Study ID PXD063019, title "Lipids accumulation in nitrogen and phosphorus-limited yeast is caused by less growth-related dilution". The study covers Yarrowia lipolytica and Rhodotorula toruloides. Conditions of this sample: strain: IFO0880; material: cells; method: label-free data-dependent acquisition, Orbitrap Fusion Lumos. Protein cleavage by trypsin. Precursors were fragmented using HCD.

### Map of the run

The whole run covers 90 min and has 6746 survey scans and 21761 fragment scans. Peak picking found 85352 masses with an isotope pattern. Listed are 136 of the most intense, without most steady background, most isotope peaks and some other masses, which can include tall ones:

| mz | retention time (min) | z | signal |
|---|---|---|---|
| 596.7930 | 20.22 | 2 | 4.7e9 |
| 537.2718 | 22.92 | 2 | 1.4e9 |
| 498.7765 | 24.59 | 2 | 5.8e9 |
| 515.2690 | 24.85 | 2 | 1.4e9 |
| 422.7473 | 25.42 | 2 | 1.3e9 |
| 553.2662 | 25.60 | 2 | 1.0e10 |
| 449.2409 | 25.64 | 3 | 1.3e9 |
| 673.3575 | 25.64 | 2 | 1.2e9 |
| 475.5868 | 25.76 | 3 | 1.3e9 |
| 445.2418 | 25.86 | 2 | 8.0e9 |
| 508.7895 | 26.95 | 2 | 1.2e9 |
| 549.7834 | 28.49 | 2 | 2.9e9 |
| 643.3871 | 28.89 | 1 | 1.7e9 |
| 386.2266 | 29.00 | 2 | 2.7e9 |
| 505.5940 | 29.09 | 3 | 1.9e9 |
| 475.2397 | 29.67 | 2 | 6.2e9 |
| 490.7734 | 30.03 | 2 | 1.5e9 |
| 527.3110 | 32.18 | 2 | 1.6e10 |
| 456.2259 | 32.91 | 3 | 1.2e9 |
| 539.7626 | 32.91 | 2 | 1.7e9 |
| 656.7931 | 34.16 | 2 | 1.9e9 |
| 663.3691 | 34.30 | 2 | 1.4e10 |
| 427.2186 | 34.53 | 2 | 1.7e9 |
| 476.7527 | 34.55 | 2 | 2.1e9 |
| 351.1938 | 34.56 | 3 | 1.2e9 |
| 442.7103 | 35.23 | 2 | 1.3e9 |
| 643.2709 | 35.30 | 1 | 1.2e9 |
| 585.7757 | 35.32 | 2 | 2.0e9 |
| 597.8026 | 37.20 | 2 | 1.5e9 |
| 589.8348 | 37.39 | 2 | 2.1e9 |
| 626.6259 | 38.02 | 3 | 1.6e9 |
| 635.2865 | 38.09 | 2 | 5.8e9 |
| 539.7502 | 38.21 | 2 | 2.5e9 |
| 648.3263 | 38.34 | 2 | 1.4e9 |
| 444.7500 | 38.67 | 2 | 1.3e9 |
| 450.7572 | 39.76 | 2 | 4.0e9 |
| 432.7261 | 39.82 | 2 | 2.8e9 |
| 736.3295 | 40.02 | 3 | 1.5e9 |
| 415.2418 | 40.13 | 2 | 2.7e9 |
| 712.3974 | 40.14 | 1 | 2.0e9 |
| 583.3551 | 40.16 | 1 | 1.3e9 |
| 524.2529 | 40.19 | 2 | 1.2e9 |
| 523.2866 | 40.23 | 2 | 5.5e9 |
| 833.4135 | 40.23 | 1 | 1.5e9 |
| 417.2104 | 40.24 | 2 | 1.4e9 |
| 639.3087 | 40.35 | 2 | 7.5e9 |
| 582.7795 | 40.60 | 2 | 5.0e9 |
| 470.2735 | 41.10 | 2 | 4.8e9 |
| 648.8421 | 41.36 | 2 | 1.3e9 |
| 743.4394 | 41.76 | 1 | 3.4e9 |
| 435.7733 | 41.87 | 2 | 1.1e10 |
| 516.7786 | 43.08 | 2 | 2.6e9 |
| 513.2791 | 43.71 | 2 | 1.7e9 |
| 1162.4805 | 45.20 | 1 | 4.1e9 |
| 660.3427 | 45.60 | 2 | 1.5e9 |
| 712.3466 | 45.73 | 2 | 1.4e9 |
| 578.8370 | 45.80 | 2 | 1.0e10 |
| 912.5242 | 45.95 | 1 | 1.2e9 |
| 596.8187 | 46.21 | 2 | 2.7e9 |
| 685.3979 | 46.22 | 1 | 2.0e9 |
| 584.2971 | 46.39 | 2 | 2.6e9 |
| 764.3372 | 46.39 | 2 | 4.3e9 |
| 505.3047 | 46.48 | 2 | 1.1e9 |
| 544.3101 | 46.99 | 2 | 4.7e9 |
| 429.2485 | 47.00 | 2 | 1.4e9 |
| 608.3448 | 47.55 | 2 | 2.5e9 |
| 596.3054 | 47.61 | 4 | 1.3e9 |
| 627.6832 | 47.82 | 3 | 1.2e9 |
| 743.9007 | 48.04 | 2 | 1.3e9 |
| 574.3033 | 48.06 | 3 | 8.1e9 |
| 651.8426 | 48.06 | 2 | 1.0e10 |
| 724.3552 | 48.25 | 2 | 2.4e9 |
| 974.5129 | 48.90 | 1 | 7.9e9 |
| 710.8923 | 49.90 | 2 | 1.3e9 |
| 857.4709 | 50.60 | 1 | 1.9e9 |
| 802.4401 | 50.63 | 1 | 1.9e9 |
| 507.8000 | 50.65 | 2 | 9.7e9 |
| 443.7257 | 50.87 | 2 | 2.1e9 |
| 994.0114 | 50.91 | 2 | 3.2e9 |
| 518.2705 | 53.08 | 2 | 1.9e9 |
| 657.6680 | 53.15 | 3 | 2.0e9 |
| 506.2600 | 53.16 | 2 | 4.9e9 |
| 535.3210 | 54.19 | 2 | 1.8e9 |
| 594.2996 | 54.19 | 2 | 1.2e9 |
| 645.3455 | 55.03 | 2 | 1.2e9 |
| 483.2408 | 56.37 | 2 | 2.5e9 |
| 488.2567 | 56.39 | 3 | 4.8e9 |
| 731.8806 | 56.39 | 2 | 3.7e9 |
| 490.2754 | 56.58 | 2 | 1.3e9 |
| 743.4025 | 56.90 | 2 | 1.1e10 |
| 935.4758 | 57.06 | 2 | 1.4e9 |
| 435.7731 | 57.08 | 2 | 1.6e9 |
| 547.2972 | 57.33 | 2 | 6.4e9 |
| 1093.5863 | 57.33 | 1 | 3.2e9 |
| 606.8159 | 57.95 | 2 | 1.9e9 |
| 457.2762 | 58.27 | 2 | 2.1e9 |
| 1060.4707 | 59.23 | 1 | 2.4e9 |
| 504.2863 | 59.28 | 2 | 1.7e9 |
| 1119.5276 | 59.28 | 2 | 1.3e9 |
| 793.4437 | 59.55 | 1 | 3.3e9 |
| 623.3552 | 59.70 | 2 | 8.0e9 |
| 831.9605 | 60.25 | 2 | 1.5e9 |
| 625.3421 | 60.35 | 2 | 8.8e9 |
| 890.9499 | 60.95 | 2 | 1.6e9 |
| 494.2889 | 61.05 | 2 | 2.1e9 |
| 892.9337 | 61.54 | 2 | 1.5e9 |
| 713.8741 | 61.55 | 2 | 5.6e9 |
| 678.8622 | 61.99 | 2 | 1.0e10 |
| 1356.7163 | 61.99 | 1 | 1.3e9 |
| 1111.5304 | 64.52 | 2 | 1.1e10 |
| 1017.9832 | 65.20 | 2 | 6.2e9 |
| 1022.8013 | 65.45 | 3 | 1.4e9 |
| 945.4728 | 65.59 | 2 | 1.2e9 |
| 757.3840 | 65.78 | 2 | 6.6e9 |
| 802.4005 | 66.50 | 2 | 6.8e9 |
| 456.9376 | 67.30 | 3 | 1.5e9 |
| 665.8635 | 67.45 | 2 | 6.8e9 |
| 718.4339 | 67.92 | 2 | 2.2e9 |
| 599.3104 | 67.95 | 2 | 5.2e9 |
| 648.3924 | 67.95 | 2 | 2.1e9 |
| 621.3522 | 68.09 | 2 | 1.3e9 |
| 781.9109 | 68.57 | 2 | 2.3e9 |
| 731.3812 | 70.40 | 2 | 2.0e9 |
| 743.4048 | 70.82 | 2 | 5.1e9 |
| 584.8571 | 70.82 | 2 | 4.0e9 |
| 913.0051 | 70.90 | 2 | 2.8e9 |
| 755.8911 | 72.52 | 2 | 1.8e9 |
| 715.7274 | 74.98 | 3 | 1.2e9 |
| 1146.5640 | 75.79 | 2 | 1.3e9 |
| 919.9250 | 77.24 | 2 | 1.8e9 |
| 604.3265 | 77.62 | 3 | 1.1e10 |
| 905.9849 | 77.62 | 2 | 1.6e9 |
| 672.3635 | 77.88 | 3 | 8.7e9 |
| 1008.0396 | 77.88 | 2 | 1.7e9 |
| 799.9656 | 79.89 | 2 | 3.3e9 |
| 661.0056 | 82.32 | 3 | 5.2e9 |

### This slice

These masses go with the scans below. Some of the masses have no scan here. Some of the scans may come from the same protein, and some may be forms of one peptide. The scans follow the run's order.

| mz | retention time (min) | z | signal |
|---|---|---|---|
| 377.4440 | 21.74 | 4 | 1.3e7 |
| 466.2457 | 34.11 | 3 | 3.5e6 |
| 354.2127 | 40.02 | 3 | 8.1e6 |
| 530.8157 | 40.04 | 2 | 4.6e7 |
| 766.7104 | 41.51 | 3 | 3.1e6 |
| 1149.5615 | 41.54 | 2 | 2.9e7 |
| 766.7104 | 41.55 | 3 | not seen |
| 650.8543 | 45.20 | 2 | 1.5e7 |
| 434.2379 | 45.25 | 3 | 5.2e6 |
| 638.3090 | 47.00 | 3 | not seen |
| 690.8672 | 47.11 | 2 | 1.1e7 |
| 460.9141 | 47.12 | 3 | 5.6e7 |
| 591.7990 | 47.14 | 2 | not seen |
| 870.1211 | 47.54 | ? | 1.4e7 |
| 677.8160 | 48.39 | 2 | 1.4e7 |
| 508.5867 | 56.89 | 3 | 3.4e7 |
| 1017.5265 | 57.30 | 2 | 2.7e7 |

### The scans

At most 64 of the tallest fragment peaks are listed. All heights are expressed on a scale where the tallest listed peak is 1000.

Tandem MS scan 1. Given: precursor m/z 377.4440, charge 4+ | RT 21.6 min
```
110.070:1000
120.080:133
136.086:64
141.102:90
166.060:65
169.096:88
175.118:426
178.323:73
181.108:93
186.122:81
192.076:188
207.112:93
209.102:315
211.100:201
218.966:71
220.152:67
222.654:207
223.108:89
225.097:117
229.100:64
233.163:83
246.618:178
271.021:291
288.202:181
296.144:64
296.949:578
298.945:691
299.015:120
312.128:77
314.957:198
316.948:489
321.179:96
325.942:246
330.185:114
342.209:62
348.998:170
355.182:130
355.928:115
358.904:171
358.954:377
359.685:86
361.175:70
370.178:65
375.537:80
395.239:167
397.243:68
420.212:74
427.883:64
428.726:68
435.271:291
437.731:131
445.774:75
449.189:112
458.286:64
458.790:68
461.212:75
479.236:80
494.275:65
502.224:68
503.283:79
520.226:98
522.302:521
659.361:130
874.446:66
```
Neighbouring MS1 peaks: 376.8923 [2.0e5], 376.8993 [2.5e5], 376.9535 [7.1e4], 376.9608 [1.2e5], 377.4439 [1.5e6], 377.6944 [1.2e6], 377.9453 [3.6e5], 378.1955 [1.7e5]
Top candidate: AHSSHLTNHSFLR, very strong, 99%
Assigned peaks: 175.118 -> y1, 288.202 -> y2, 435.271 -> y3, 522.302 -> y4, 659.361 -> y5, 330.185 -> y5^2+, 874.446 -> y7, 437.731 -> y7^2+, 494.275 -> y8^2+, 375.537 -> y9^3+, 479.236 -> y12^3+, 359.685 -> y12^4+, 209.102 -> b2, 520.226 -> b5, 321.179 -> y5-H2O^2+, 428.726 -> y7-H2O^2+, 502.224 -> b5-H2O, 181.108 -> a2, 312.128 -> int(HSS), 449.189 -> int(HSSH), 110.070 -> Imm-H, 120.080 -> Imm-F

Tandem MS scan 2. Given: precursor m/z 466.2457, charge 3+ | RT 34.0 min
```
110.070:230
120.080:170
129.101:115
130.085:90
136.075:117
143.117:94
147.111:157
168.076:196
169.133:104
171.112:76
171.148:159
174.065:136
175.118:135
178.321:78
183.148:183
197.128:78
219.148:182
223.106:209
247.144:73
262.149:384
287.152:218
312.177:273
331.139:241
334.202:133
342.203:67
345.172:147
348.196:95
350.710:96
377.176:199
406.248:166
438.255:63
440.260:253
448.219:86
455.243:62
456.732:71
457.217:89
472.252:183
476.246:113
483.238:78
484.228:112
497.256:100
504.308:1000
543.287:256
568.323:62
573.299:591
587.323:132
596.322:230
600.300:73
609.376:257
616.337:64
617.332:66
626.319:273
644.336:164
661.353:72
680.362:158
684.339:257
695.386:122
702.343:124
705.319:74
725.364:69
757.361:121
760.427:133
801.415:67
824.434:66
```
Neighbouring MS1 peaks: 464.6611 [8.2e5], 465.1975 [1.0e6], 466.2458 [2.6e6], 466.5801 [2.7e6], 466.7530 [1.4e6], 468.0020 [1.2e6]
Top candidate: VVM[Oxidation]HLVEPVDSR, very strong, 99%
Assigned peaks: 175.118 -> y1, 262.149 -> y2, 377.176 -> y3, 476.246 -> y4, 573.299 -> y5, 287.152 -> y5^2+, 702.343 -> y6, 801.415 -> y7, 483.238 -> b4, 596.322 -> b5, 695.386 -> b6, 348.196 -> b6^2+, 824.434 -> b7, 684.339 -> y6-H2O, 171.148 -> a2, 455.243 -> a4, 568.323 -> a5, 342.203 -> int(LVE), 497.256 -> int(VM[Oxidation]HL), 110.070 -> Imm-H

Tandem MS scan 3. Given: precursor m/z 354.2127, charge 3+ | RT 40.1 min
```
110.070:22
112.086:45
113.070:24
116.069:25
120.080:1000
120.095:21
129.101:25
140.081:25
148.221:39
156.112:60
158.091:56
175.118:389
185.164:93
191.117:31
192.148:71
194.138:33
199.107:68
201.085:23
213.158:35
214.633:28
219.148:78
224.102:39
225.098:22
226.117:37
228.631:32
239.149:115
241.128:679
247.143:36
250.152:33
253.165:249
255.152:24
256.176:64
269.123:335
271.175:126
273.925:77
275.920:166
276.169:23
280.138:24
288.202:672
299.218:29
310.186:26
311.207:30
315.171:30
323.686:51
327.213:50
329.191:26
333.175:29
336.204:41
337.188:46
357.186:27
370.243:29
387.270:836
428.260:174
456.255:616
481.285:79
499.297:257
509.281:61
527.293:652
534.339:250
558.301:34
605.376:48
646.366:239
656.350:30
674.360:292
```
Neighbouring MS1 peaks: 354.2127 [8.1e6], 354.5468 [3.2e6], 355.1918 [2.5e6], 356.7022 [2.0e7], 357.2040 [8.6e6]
Top candidate: VRAEAFVIR, very strong, 99%
Assigned peaks: 175.118 -> y1, 288.202 -> y2, 387.270 -> y3, 194.138 -> y3^2+, 534.339 -> y4, 605.376 -> y5, 481.285 -> y8^2+, 256.176 -> b2, 327.213 -> b3, 456.255 -> b4, 228.631 -> b4^2+, 527.293 -> b5, 674.360 -> b6, 158.091 -> y1-NH3, 271.175 -> y2-NH3, 370.243 -> y3-NH3, 239.149 -> b2-NH3, 120.080 -> b2-NH3^2+, 310.186 -> b3-NH3, 509.281 -> b5-H2O, 656.350 -> b6-H2O, 299.218 -> a3, 428.260 -> a4, 499.297 -> a5, 646.366 -> a6, 185.164 -> int(VI-CO), 201.085 -> int(AE), 213.158 -> int(VI), 219.148 -> int(FV-CO), 247.143 -> int(FV), 357.186 -> int(RAE), 112.086 -> Imm-R-NH3

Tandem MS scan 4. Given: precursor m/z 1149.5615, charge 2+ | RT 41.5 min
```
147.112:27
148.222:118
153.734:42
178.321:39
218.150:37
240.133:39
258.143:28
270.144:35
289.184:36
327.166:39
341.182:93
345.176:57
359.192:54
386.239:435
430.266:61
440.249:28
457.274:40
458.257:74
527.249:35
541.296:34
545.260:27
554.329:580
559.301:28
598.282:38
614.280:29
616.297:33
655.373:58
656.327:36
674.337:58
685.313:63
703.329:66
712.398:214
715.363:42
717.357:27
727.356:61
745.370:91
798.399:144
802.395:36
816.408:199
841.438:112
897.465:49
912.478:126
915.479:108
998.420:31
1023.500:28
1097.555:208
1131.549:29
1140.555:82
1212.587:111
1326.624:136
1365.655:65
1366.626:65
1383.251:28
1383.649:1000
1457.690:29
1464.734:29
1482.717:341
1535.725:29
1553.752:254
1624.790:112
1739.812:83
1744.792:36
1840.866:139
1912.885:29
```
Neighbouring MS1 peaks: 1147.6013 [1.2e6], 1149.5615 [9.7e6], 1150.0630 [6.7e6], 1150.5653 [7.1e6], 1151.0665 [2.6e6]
Top candidate: LSSAVTDAAVGNDGQAEGTPAPAAK, very strong, 99%
Assigned peaks: 147.112 -> y1, 218.150 -> y2, 289.184 -> y3, 386.239 -> y4, 457.274 -> y5, 554.329 -> y6, 655.373 -> y7, 712.398 -> y8, 841.438 -> y9, 912.478 -> y10, 1097.555 -> y12, 1212.587 -> y13, 1326.624 -> y14, 1383.649 -> y15, 1482.717 -> y16, 1553.752 -> y17, 1624.790 -> y18, 1739.812 -> y19, 1840.866 -> y20, 359.192 -> b4, 458.257 -> b5, 559.301 -> b6, 674.337 -> b7, 745.370 -> b8, 816.408 -> b9, 915.479 -> b10, 1457.690 -> b16, 1744.792 -> b19, 1912.885 -> b21, 1023.500 -> y11-NH3, 598.282 -> y13-NH3^2+, 1366.626 -> y15-NH3, 1535.725 -> y17-H2O, 270.144 -> b3-H2O, 341.182 -> b4-H2O, 440.249 -> b5-H2O, 541.296 -> b6-H2O, 656.327 -> b7-H2O, 727.356 -> b8-H2O, 798.399 -> b9-H2O, 897.465 -> b10-H2O, 430.266 -> a5, 1140.555 -> parent-H2O^2+, 240.133 -> int(APA), 258.143 -> int(SAV), 327.166 -> int(GTPA), 345.176 -> int(SSAV)

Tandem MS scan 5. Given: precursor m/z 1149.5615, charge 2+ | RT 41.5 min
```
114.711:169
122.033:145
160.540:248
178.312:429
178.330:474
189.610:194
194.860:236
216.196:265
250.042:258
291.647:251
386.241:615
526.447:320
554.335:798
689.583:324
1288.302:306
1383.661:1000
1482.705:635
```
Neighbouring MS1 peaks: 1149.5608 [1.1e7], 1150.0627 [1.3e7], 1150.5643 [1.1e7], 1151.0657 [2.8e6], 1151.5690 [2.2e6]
Same precursor as scan 4 and at about the same time. Shared peaks include scan 4's y4, y6, y15 and y16.
Top candidate: LSSAVTDAAVGNDGQAEGTPAPAAK, weak, 60%
Assigned peaks: 386.241 -> y4, 554.335 -> y6, 1383.661 -> y15, 1482.705 -> y16

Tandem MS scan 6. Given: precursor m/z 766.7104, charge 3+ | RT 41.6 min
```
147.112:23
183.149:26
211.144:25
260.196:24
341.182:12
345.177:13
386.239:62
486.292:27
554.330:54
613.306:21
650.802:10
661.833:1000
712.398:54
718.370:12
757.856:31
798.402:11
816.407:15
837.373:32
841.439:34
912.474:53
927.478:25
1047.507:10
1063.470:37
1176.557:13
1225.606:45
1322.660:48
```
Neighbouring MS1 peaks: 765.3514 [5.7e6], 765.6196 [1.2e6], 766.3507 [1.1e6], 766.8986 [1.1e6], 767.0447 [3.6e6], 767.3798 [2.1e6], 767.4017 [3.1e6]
Same neutral mass as scan 4, in a different charge state and at about the same time. The peaks in common include that scan's b9, y1, y4, y6, y8, y9 and y10.
Top candidate: LSSAVTDAAVGNDGQAEGTPAPAAK, strong, 90%
Assigned peaks: 147.112 -> y1, 386.239 -> y4, 554.330 -> y6, 712.398 -> y8, 841.439 -> y9, 912.474 -> y10, 816.407 -> b9, 341.182 -> b4-H2O, 798.402 -> b9-H2O

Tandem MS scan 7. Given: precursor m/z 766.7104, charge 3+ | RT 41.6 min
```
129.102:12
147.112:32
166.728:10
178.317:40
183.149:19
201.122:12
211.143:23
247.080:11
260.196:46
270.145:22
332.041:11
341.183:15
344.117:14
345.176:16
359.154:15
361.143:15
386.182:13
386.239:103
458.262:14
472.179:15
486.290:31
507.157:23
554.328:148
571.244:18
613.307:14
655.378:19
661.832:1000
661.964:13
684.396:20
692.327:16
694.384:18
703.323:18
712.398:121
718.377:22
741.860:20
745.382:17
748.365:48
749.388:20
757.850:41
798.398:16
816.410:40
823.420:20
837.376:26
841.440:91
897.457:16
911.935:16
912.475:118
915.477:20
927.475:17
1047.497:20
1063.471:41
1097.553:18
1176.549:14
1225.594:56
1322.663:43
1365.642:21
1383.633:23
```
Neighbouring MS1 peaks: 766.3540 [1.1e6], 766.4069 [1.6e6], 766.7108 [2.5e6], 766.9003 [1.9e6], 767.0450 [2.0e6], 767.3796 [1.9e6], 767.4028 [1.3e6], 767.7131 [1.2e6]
Same precursor as scan 6 and at about the same time. The peaks in common include that scan's b9, y1, y4, y6, y8, y9 and y10.
Top candidate: LSSAVTDAAVGNDGQAEGTPAPAAK, very strong, 99%
Assigned peaks: 147.112 -> y1, 386.239 -> y4, 554.328 -> y6, 655.378 -> y7, 712.398 -> y8, 841.440 -> y9, 912.475 -> y10, 1097.553 -> y12, 1383.633 -> y15, 692.327 -> y15^2+, 741.860 -> y16^2+, 201.122 -> b2, 458.262 -> b5, 745.382 -> b8, 816.410 -> b9, 915.477 -> b10, 129.102 -> y1-H2O, 694.384 -> y8-H2O, 823.420 -> y9-H2O, 1365.642 -> y15-H2O, 911.935 -> y20-H2O^2+, 270.145 -> b3-H2O, 341.183 -> b4-H2O, 798.398 -> b9-H2O, 897.457 -> b10-H2O, 344.117 -> int(GNDG), 345.176 -> int(SSAV), 359.154 -> int(TDAA)

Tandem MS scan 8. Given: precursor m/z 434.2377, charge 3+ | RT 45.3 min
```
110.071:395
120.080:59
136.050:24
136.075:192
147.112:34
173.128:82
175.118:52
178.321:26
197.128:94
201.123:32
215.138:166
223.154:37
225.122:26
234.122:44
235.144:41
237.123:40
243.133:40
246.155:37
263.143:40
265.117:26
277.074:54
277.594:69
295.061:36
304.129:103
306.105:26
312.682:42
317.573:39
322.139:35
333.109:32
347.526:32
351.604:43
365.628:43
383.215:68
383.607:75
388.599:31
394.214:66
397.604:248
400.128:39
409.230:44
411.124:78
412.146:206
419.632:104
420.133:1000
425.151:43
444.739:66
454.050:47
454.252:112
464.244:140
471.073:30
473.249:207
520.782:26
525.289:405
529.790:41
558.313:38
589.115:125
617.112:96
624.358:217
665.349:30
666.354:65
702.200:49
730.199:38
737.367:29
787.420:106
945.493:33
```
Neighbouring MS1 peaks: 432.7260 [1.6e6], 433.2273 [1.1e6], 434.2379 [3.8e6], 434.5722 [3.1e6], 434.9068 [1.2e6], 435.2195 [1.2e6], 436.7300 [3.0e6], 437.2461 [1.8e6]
Top candidate: ELLGTYVAAHAR, very strong, 99%
Assigned peaks: 175.118 -> y1, 246.155 -> y2, 383.215 -> y3, 454.252 -> y4, 525.289 -> y5, 624.358 -> y6, 312.682 -> y6^2+, 787.420 -> y7, 394.214 -> y7^2+, 444.739 -> y8^2+, 945.493 -> y9, 473.249 -> y9^2+, 529.790 -> y10^2+, 243.133 -> b2, 464.244 -> y9-H2O^2+, 520.782 -> y10-H2O^2+, 225.122 -> b2-H2O, 215.138 -> a2, 237.123 -> int(TY-CO), 265.117 -> int(TY), 304.129 -> int(GTY-H2O), 322.139 -> int(GTY), 110.071 -> Imm-H, 136.075 -> Imm-Y

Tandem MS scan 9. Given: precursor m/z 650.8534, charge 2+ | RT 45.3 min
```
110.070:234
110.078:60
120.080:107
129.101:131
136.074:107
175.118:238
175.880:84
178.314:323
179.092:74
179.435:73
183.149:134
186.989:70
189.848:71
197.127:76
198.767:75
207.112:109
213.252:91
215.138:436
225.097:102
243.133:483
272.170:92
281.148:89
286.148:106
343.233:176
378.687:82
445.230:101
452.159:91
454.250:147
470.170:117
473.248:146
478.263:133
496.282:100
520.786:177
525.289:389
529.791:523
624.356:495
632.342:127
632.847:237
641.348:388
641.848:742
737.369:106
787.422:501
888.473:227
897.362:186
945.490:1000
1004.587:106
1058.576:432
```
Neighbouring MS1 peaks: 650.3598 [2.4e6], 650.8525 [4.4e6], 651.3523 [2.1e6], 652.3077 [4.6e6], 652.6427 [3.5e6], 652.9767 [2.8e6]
Same neutral mass as scan 8, in a different charge state and at about the same time. Recurring here: that scan's y1, y4, y5, y6, y7, y9, y9^2+ and y10^2+.
Top candidate: ELLGTYVAAHAR, very strong, 99%
Assigned peaks: 175.118 -> y1, 454.250 -> y4, 525.289 -> y5, 624.356 -> y6, 787.422 -> y7, 888.473 -> y8, 945.490 -> y9, 473.248 -> y9^2+, 1058.576 -> y10, 529.791 -> y10^2+, 243.133 -> b2, 520.786 -> y10-H2O^2+, 496.282 -> b5-H2O, 215.138 -> a2, 641.848 -> parent-H2O^2+, 110.070 -> Imm-H, 136.074 -> Imm-Y

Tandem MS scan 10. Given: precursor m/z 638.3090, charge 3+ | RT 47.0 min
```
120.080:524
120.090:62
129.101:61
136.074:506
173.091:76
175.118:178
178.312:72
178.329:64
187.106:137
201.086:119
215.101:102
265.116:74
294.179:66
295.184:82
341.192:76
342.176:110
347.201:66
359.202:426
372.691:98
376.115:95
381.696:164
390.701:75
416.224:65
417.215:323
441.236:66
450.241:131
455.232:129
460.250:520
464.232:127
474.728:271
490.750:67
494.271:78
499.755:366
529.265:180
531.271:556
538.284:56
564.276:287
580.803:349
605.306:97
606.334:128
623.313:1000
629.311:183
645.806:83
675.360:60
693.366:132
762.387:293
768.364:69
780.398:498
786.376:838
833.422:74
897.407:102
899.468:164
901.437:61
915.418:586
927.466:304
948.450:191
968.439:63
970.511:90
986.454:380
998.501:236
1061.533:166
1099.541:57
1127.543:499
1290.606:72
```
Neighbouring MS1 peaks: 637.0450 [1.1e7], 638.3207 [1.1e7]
Top candidate: SPRPPASSFAEYYTPSR, very strong, 99%
Assigned peaks: 175.118 -> y1, 359.202 -> y3, 460.250 -> y4, 623.313 -> y5, 786.376 -> y6, 915.418 -> y7, 986.454 -> y8, 341.192 -> b3, 606.334 -> b6, 693.366 -> b7, 780.398 -> b8, 390.701 -> b8^2+, 927.466 -> b9, 464.232 -> b9^2+, 998.501 -> b10, 499.755 -> b10^2+, 1127.543 -> b11, 564.276 -> b11^2+, 1290.606 -> b12, 645.806 -> b12^2+, 342.176 -> y3-NH3, 605.306 -> y5-H2O, 768.364 -> y6-H2O, 897.407 -> y7-H2O, 968.439 -> y8-H2O, 675.360 -> b7-H2O, 762.387 -> b8-H2O, 381.696 -> b8-H2O^2+, 455.232 -> b9-H2O^2+, 490.750 -> b10-H2O^2+, 899.468 -> a9, 970.511 -> a10, 173.091 -> int(AE-CO), 201.086 -> int(AE), 265.116 -> int(YT), 120.080 -> Imm-F, 136.074 -> Imm-Y

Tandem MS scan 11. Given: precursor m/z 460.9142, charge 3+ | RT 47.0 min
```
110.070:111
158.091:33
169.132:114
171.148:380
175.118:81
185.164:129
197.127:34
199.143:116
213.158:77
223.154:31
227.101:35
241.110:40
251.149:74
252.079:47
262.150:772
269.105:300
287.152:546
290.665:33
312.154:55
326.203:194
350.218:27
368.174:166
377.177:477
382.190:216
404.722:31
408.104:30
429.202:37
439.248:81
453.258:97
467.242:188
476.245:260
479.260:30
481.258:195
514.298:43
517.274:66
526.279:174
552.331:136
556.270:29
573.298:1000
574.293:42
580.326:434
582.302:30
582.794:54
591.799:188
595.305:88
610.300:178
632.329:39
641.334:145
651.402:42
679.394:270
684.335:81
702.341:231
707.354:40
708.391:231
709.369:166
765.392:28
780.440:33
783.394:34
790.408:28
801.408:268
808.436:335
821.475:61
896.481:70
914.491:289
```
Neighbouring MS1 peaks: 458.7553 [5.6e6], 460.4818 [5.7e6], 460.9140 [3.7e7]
Compared with scan 2, the neutral mass is about 15.99 Da lighter. The peaks in common include scan 2's y1, y2, y3, y4, y5, y5^2+, y6 and y7. Shifted by that mass: scan 2's b4 to 467.242, b5 to 580.326, b6 to 679.394, b7 to 808.436.
Top candidate: VVMHLVEPVDSR, very strong, 99%
Assigned peaks: 175.118 -> y1, 262.150 -> y2, 377.177 -> y3, 476.245 -> y4, 573.298 -> y5, 287.152 -> y5^2+, 702.341 -> y6, 801.408 -> y7, 914.491 -> y8, 526.279 -> y9^2+, 591.799 -> y10^2+, 641.334 -> y11^2+, 199.143 -> b2, 467.242 -> b4, 580.326 -> b5, 290.665 -> b5^2+, 679.394 -> b6, 808.436 -> b7, 404.722 -> b7^2+, 158.091 -> y1-NH3, 556.270 -> y5-NH3, 684.335 -> y6-H2O, 783.394 -> y7-H2O, 896.481 -> y8-H2O, 517.274 -> y9-H2O^2+, 582.794 -> y10-H2O^2+, 632.329 -> y11-H2O^2+, 171.148 -> a2, 439.248 -> a4, 552.331 -> a5, 651.402 -> a6, 780.440 -> a7, 169.132 -> int(PV-CO), 185.164 -> int(LV-CO), 197.127 -> int(PV), 213.158 -> int(LV), 223.154 -> int(HL-CO), 227.101 -> int(EP), 241.110 -> int(MH-CO), 251.149 -> int(HL), 269.105 -> int(MH), 312.154 -> int(PVD), 350.218 -> int(HLV), 368.174 -> int(VMH), 382.190 -> int(MHL), 479.260 -> int(HLVE), 481.258 -> int(VMHL), 110.070 -> Imm-H

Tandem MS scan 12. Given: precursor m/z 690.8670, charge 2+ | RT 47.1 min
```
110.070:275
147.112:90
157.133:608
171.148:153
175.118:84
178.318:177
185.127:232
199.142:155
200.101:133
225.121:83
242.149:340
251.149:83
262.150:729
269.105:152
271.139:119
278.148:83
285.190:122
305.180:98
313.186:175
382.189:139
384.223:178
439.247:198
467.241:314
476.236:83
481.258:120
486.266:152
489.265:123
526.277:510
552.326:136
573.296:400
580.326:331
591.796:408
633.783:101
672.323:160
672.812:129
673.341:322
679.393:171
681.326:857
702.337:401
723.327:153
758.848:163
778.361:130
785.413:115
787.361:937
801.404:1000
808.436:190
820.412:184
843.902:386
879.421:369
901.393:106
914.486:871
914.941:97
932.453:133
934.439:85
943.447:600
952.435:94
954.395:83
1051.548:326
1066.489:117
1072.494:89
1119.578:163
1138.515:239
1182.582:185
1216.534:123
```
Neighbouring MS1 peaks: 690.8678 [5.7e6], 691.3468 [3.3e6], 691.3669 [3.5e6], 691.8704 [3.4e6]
Same neutral mass as scan 11, at another charge and at about the same time. Recurring here: that scan's y1, y2, y5, y6, y7, y8, y9^2+ and y10^2+.
Top candidate: VVMHLVEPVDSR, very strong, 99%
Assigned peaks: 175.118 -> y1, 262.150 -> y2, 573.296 -> y5, 702.337 -> y6, 801.404 -> y7, 914.486 -> y8, 1051.548 -> y9, 526.277 -> y9^2+, 1182.582 -> y10, 591.796 -> y10^2+, 199.142 -> b2, 467.241 -> b4, 580.326 -> b5, 679.393 -> b6, 808.436 -> b7, 1119.578 -> b10, 171.148 -> a2, 439.247 -> a4, 552.326 -> a5, 251.149 -> int(HL), 269.105 -> int(MH), 382.189 -> int(MHL), 481.258 -> int(VMHL), 110.070 -> Imm-H

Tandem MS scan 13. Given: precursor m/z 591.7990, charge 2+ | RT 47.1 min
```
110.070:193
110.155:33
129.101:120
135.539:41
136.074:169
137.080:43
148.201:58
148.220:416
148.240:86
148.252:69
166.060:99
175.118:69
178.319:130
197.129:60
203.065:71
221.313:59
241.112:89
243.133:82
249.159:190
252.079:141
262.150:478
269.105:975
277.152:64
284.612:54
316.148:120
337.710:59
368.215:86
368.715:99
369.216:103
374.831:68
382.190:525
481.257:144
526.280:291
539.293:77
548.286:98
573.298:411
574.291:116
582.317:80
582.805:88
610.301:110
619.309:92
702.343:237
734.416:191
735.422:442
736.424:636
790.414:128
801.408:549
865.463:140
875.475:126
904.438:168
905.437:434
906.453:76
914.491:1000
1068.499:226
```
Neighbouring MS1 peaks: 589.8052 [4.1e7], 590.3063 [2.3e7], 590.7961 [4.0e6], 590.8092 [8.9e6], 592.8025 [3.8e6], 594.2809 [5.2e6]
Relative to scan 12, the neutral mass is about 198.14 Da lighter. The peaks in common include scan 12's y1, y2, y5, y6, y7, y8 and y9^2+. Moved by the same mass: scan 12's b4 to 269.105 (b2 here), b5 to 382.190 (b3 here), b6 to 481.257 (b4 here), b7 to 610.301 (b5 here).
Top candidate: MHLVEPVDSR, very strong, 99%
Assigned peaks: 175.118 -> y1, 262.150 -> y2, 573.298 -> y5, 702.343 -> y6, 801.408 -> y7, 914.491 -> y8, 526.280 -> y9^2+, 269.105 -> b2, 382.190 -> b3, 481.257 -> b4, 610.301 -> b5, 241.112 -> a2, 197.129 -> int(PV), 203.065 -> int(DS), 110.070 -> Imm-H

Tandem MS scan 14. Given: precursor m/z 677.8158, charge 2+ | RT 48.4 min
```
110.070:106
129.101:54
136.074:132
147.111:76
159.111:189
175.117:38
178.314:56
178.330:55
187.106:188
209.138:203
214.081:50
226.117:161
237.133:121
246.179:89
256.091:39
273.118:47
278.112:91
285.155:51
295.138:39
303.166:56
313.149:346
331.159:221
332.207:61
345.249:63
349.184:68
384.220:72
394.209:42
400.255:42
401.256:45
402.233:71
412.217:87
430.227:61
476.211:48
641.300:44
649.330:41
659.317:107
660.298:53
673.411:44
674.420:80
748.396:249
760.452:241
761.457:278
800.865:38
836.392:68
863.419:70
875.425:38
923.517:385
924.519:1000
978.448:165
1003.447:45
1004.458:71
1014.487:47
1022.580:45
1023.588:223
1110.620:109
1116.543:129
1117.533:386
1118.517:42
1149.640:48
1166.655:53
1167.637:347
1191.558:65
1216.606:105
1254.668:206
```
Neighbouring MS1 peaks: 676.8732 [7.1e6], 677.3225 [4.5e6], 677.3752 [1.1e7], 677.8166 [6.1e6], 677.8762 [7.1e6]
Top candidate: YGGVDDPYEAIR, very strong, 99%
Assigned peaks: 175.117 -> y1, 748.396 -> y6, 863.419 -> y7, 978.448 -> y8, 1191.558 -> y11, 278.112 -> b3, 136.074 -> Imm-Y
Another precursor seems to contribute: VSGSVYSTNLVVK, charge 2, m/z 676.87; its peaks: 147.111 -> y1, 187.106 -> b2, 246.179 -> y2, 331.159 -> b4, 345.249 -> y3, 430.227 -> b5, 760.452 -> y7, 923.517 -> y8, 1022.580 -> y9

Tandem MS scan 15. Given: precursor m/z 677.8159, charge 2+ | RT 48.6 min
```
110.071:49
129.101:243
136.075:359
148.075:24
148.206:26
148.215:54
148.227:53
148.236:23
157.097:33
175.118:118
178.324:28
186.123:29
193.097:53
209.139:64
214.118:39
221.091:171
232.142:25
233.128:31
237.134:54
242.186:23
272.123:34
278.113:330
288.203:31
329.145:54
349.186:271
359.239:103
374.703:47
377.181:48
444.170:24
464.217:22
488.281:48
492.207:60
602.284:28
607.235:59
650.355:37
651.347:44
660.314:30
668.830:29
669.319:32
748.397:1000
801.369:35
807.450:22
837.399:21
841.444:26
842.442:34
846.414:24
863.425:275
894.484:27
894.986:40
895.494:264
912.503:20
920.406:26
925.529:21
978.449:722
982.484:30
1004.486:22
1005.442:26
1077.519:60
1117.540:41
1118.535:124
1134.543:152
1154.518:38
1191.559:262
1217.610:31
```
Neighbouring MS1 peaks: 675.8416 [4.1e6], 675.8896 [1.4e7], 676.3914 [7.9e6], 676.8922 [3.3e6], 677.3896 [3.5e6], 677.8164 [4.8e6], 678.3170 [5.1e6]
The same precursor as scan 14 and at about the same time. The peaks in common include that scan's b3, y1, y6, y7, y8 and y11.
Top candidate: YGGVDDPYEAIR, very strong, 99%
Assigned peaks: 175.118 -> y1, 288.203 -> y2, 359.239 -> y3, 488.281 -> y4, 651.347 -> y5, 748.397 -> y6, 374.703 -> y6^2+, 863.425 -> y7, 978.449 -> y8, 1077.519 -> y9, 1134.543 -> y10, 1191.559 -> y11, 221.091 -> b2, 278.113 -> b3, 377.181 -> b4, 492.207 -> b5, 607.235 -> b6, 193.097 -> a2, 349.186 -> a4, 129.101 -> int(GV-CO), 157.097 -> int(GV), 214.118 -> int(GGV), 272.123 -> int(GVD), 329.145 -> int(GGVD), 136.075 -> Imm-Y

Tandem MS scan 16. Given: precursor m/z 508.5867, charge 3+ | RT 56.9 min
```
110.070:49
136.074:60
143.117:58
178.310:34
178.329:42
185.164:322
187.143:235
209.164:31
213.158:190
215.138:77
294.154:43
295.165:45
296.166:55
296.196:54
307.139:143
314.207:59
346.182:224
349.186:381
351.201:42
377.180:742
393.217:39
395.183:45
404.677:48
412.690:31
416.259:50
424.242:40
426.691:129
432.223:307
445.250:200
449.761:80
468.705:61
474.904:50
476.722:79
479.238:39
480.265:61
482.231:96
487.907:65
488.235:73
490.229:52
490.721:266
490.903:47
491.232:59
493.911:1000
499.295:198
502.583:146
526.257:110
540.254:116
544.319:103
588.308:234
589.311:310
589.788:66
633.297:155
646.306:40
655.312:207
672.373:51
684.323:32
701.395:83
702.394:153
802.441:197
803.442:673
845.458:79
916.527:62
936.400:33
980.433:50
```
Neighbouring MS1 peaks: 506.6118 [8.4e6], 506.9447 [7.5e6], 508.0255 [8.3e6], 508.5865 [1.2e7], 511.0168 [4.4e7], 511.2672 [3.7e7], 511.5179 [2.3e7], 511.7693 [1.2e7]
Top candidate: unidentified

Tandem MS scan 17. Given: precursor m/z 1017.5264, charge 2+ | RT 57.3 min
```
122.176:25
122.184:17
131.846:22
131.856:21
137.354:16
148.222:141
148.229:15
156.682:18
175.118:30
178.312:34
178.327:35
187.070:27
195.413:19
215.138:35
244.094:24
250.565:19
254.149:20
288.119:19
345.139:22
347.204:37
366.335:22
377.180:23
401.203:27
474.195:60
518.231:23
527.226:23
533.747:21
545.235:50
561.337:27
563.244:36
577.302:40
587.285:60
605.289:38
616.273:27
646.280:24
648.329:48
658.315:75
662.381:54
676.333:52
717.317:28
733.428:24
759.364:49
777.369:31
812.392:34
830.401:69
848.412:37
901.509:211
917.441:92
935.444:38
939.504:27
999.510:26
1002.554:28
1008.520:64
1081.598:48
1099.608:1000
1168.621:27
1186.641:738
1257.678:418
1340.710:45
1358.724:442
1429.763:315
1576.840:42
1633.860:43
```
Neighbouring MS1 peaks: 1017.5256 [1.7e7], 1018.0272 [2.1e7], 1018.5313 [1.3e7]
Top candidate: LTGEGFATASPTPAATTLATR, very strong, 99%
Assigned peaks: 175.118 -> y1, 347.204 -> y3, 561.337 -> y5, 662.381 -> y6, 733.428 -> y7, 901.509 -> y9, 1002.554 -> y10, 1099.608 -> y11, 1186.641 -> y12, 1257.678 -> y13, 1358.724 -> y14, 1429.763 -> y15, 1576.840 -> y16, 1633.860 -> y17, 215.138 -> b2, 401.203 -> b4, 605.289 -> b6, 676.333 -> b7, 777.369 -> b8, 848.412 -> b9, 935.444 -> b10, 1081.598 -> y11-H2O, 1168.621 -> y12-H2O, 1340.710 -> y14-H2O, 254.149 -> b3-H2O, 587.285 -> b6-H2O, 658.315 -> b7-H2O, 759.364 -> b8-H2O, 830.401 -> b9-H2O, 917.441 -> b10-H2O, 648.329 -> a7, 1008.520 -> parent-H2O^2+, 187.070 -> int(GE), 244.094 -> int(GEG), 288.119 -> int(TGE), 345.139 -> int(TGEG), 377.180 -> int(GFAT)

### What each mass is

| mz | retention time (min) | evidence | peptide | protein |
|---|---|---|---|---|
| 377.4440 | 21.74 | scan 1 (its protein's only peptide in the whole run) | AHSSHLTNHSFLR | RHTO0S11e06282g1_1 (A0A061B7M6) (rests on one peptide) |
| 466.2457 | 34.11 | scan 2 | VVM[Oxidation]HLVEPVDSR | Ribosomal RNA-processing protein 44 (A0A0K3C816) |
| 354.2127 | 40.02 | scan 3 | VRAEAFVIR | Ribosomal RNA-processing protein 44 (A0A0K3C816) |
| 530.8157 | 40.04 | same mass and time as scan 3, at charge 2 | VRAEAFVIR | Ribosomal RNA-processing protein 44 (A0A0K3C816) |
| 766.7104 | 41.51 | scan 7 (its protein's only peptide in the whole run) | LSSAVTDAAVGNDGQAEGTPAPAAK | BY PROTMAP: gi|342319566|gb|EGU11513.1| Proteophosphoglycan ppg4 [Rhodotorula glutinis ATCC 204091] (A0A0K3CBW3) (rests on one peptide) |
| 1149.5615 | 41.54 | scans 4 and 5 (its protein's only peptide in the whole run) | LSSAVTDAAVGNDGQAEGTPAPAAK | BY PROTMAP: gi|342319566|gb|EGU11513.1| Proteophosphoglycan ppg4 [Rhodotorula glutinis ATCC 204091] (A0A0K3CBW3) (rests on one peptide) |
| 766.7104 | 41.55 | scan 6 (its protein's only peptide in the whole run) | LSSAVTDAAVGNDGQAEGTPAPAAK | BY PROTMAP: gi|342319566|gb|EGU11513.1| Proteophosphoglycan ppg4 [Rhodotorula glutinis ATCC 204091] (A0A0K3CBW3) (rests on one peptide) |
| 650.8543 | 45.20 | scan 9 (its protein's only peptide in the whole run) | ELLGTYVAAHAR | GDP-fucose protein O-fucosyltransferase family protein (A0A2S9ZXW1) (rests on one peptide) |
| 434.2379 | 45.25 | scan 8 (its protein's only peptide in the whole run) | ELLGTYVAAHAR | GDP-fucose protein O-fucosyltransferase family protein (A0A2S9ZXW1) (rests on one peptide) |
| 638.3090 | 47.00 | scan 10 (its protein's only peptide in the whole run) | SPRPPASSFAEYYTPSR | Glycosyl transferase CAP10 domain-containing protein (A0A2T0A9D0) (rests on one peptide) |
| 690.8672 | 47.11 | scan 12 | VVMHLVEPVDSR | Ribosomal RNA-processing protein 44 (A0A0K3C816) |
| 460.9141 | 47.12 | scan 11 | VVMHLVEPVDSR | Ribosomal RNA-processing protein 44 (A0A0K3C816) |
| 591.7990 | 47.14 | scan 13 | MHLVEPVDSR | Ribosomal RNA-processing protein 44 (A0A0K3C816) |
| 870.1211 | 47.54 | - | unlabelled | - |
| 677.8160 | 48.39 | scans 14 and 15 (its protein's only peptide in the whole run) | YGGVDDPYEAIR | FGENESH: predicted gene_11.328 protein (A0A0K3CS17) (rests on one peptide) |
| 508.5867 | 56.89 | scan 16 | unlabelled | - |
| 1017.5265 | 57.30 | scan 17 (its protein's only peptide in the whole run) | LTGEGFATASPTPAATTLATR | BY PROTMAP: gi|342319738|gb|EGU11685.1| RhoA GTPase effector DIA/Diaphanous [Rhodotorula glutinis ATCC 204091] (A0A0K3CD19) (rests on one peptide) |

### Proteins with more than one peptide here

- Scans 2, 3, 11, 12 and 13: 3 peptides of Ribosomal RNA-processing protein 44 (FGENESH: predicted gene_3.156, A0A0K3C816). These scans cover residues 930-938 and 1007-1018 of its 1020 residues.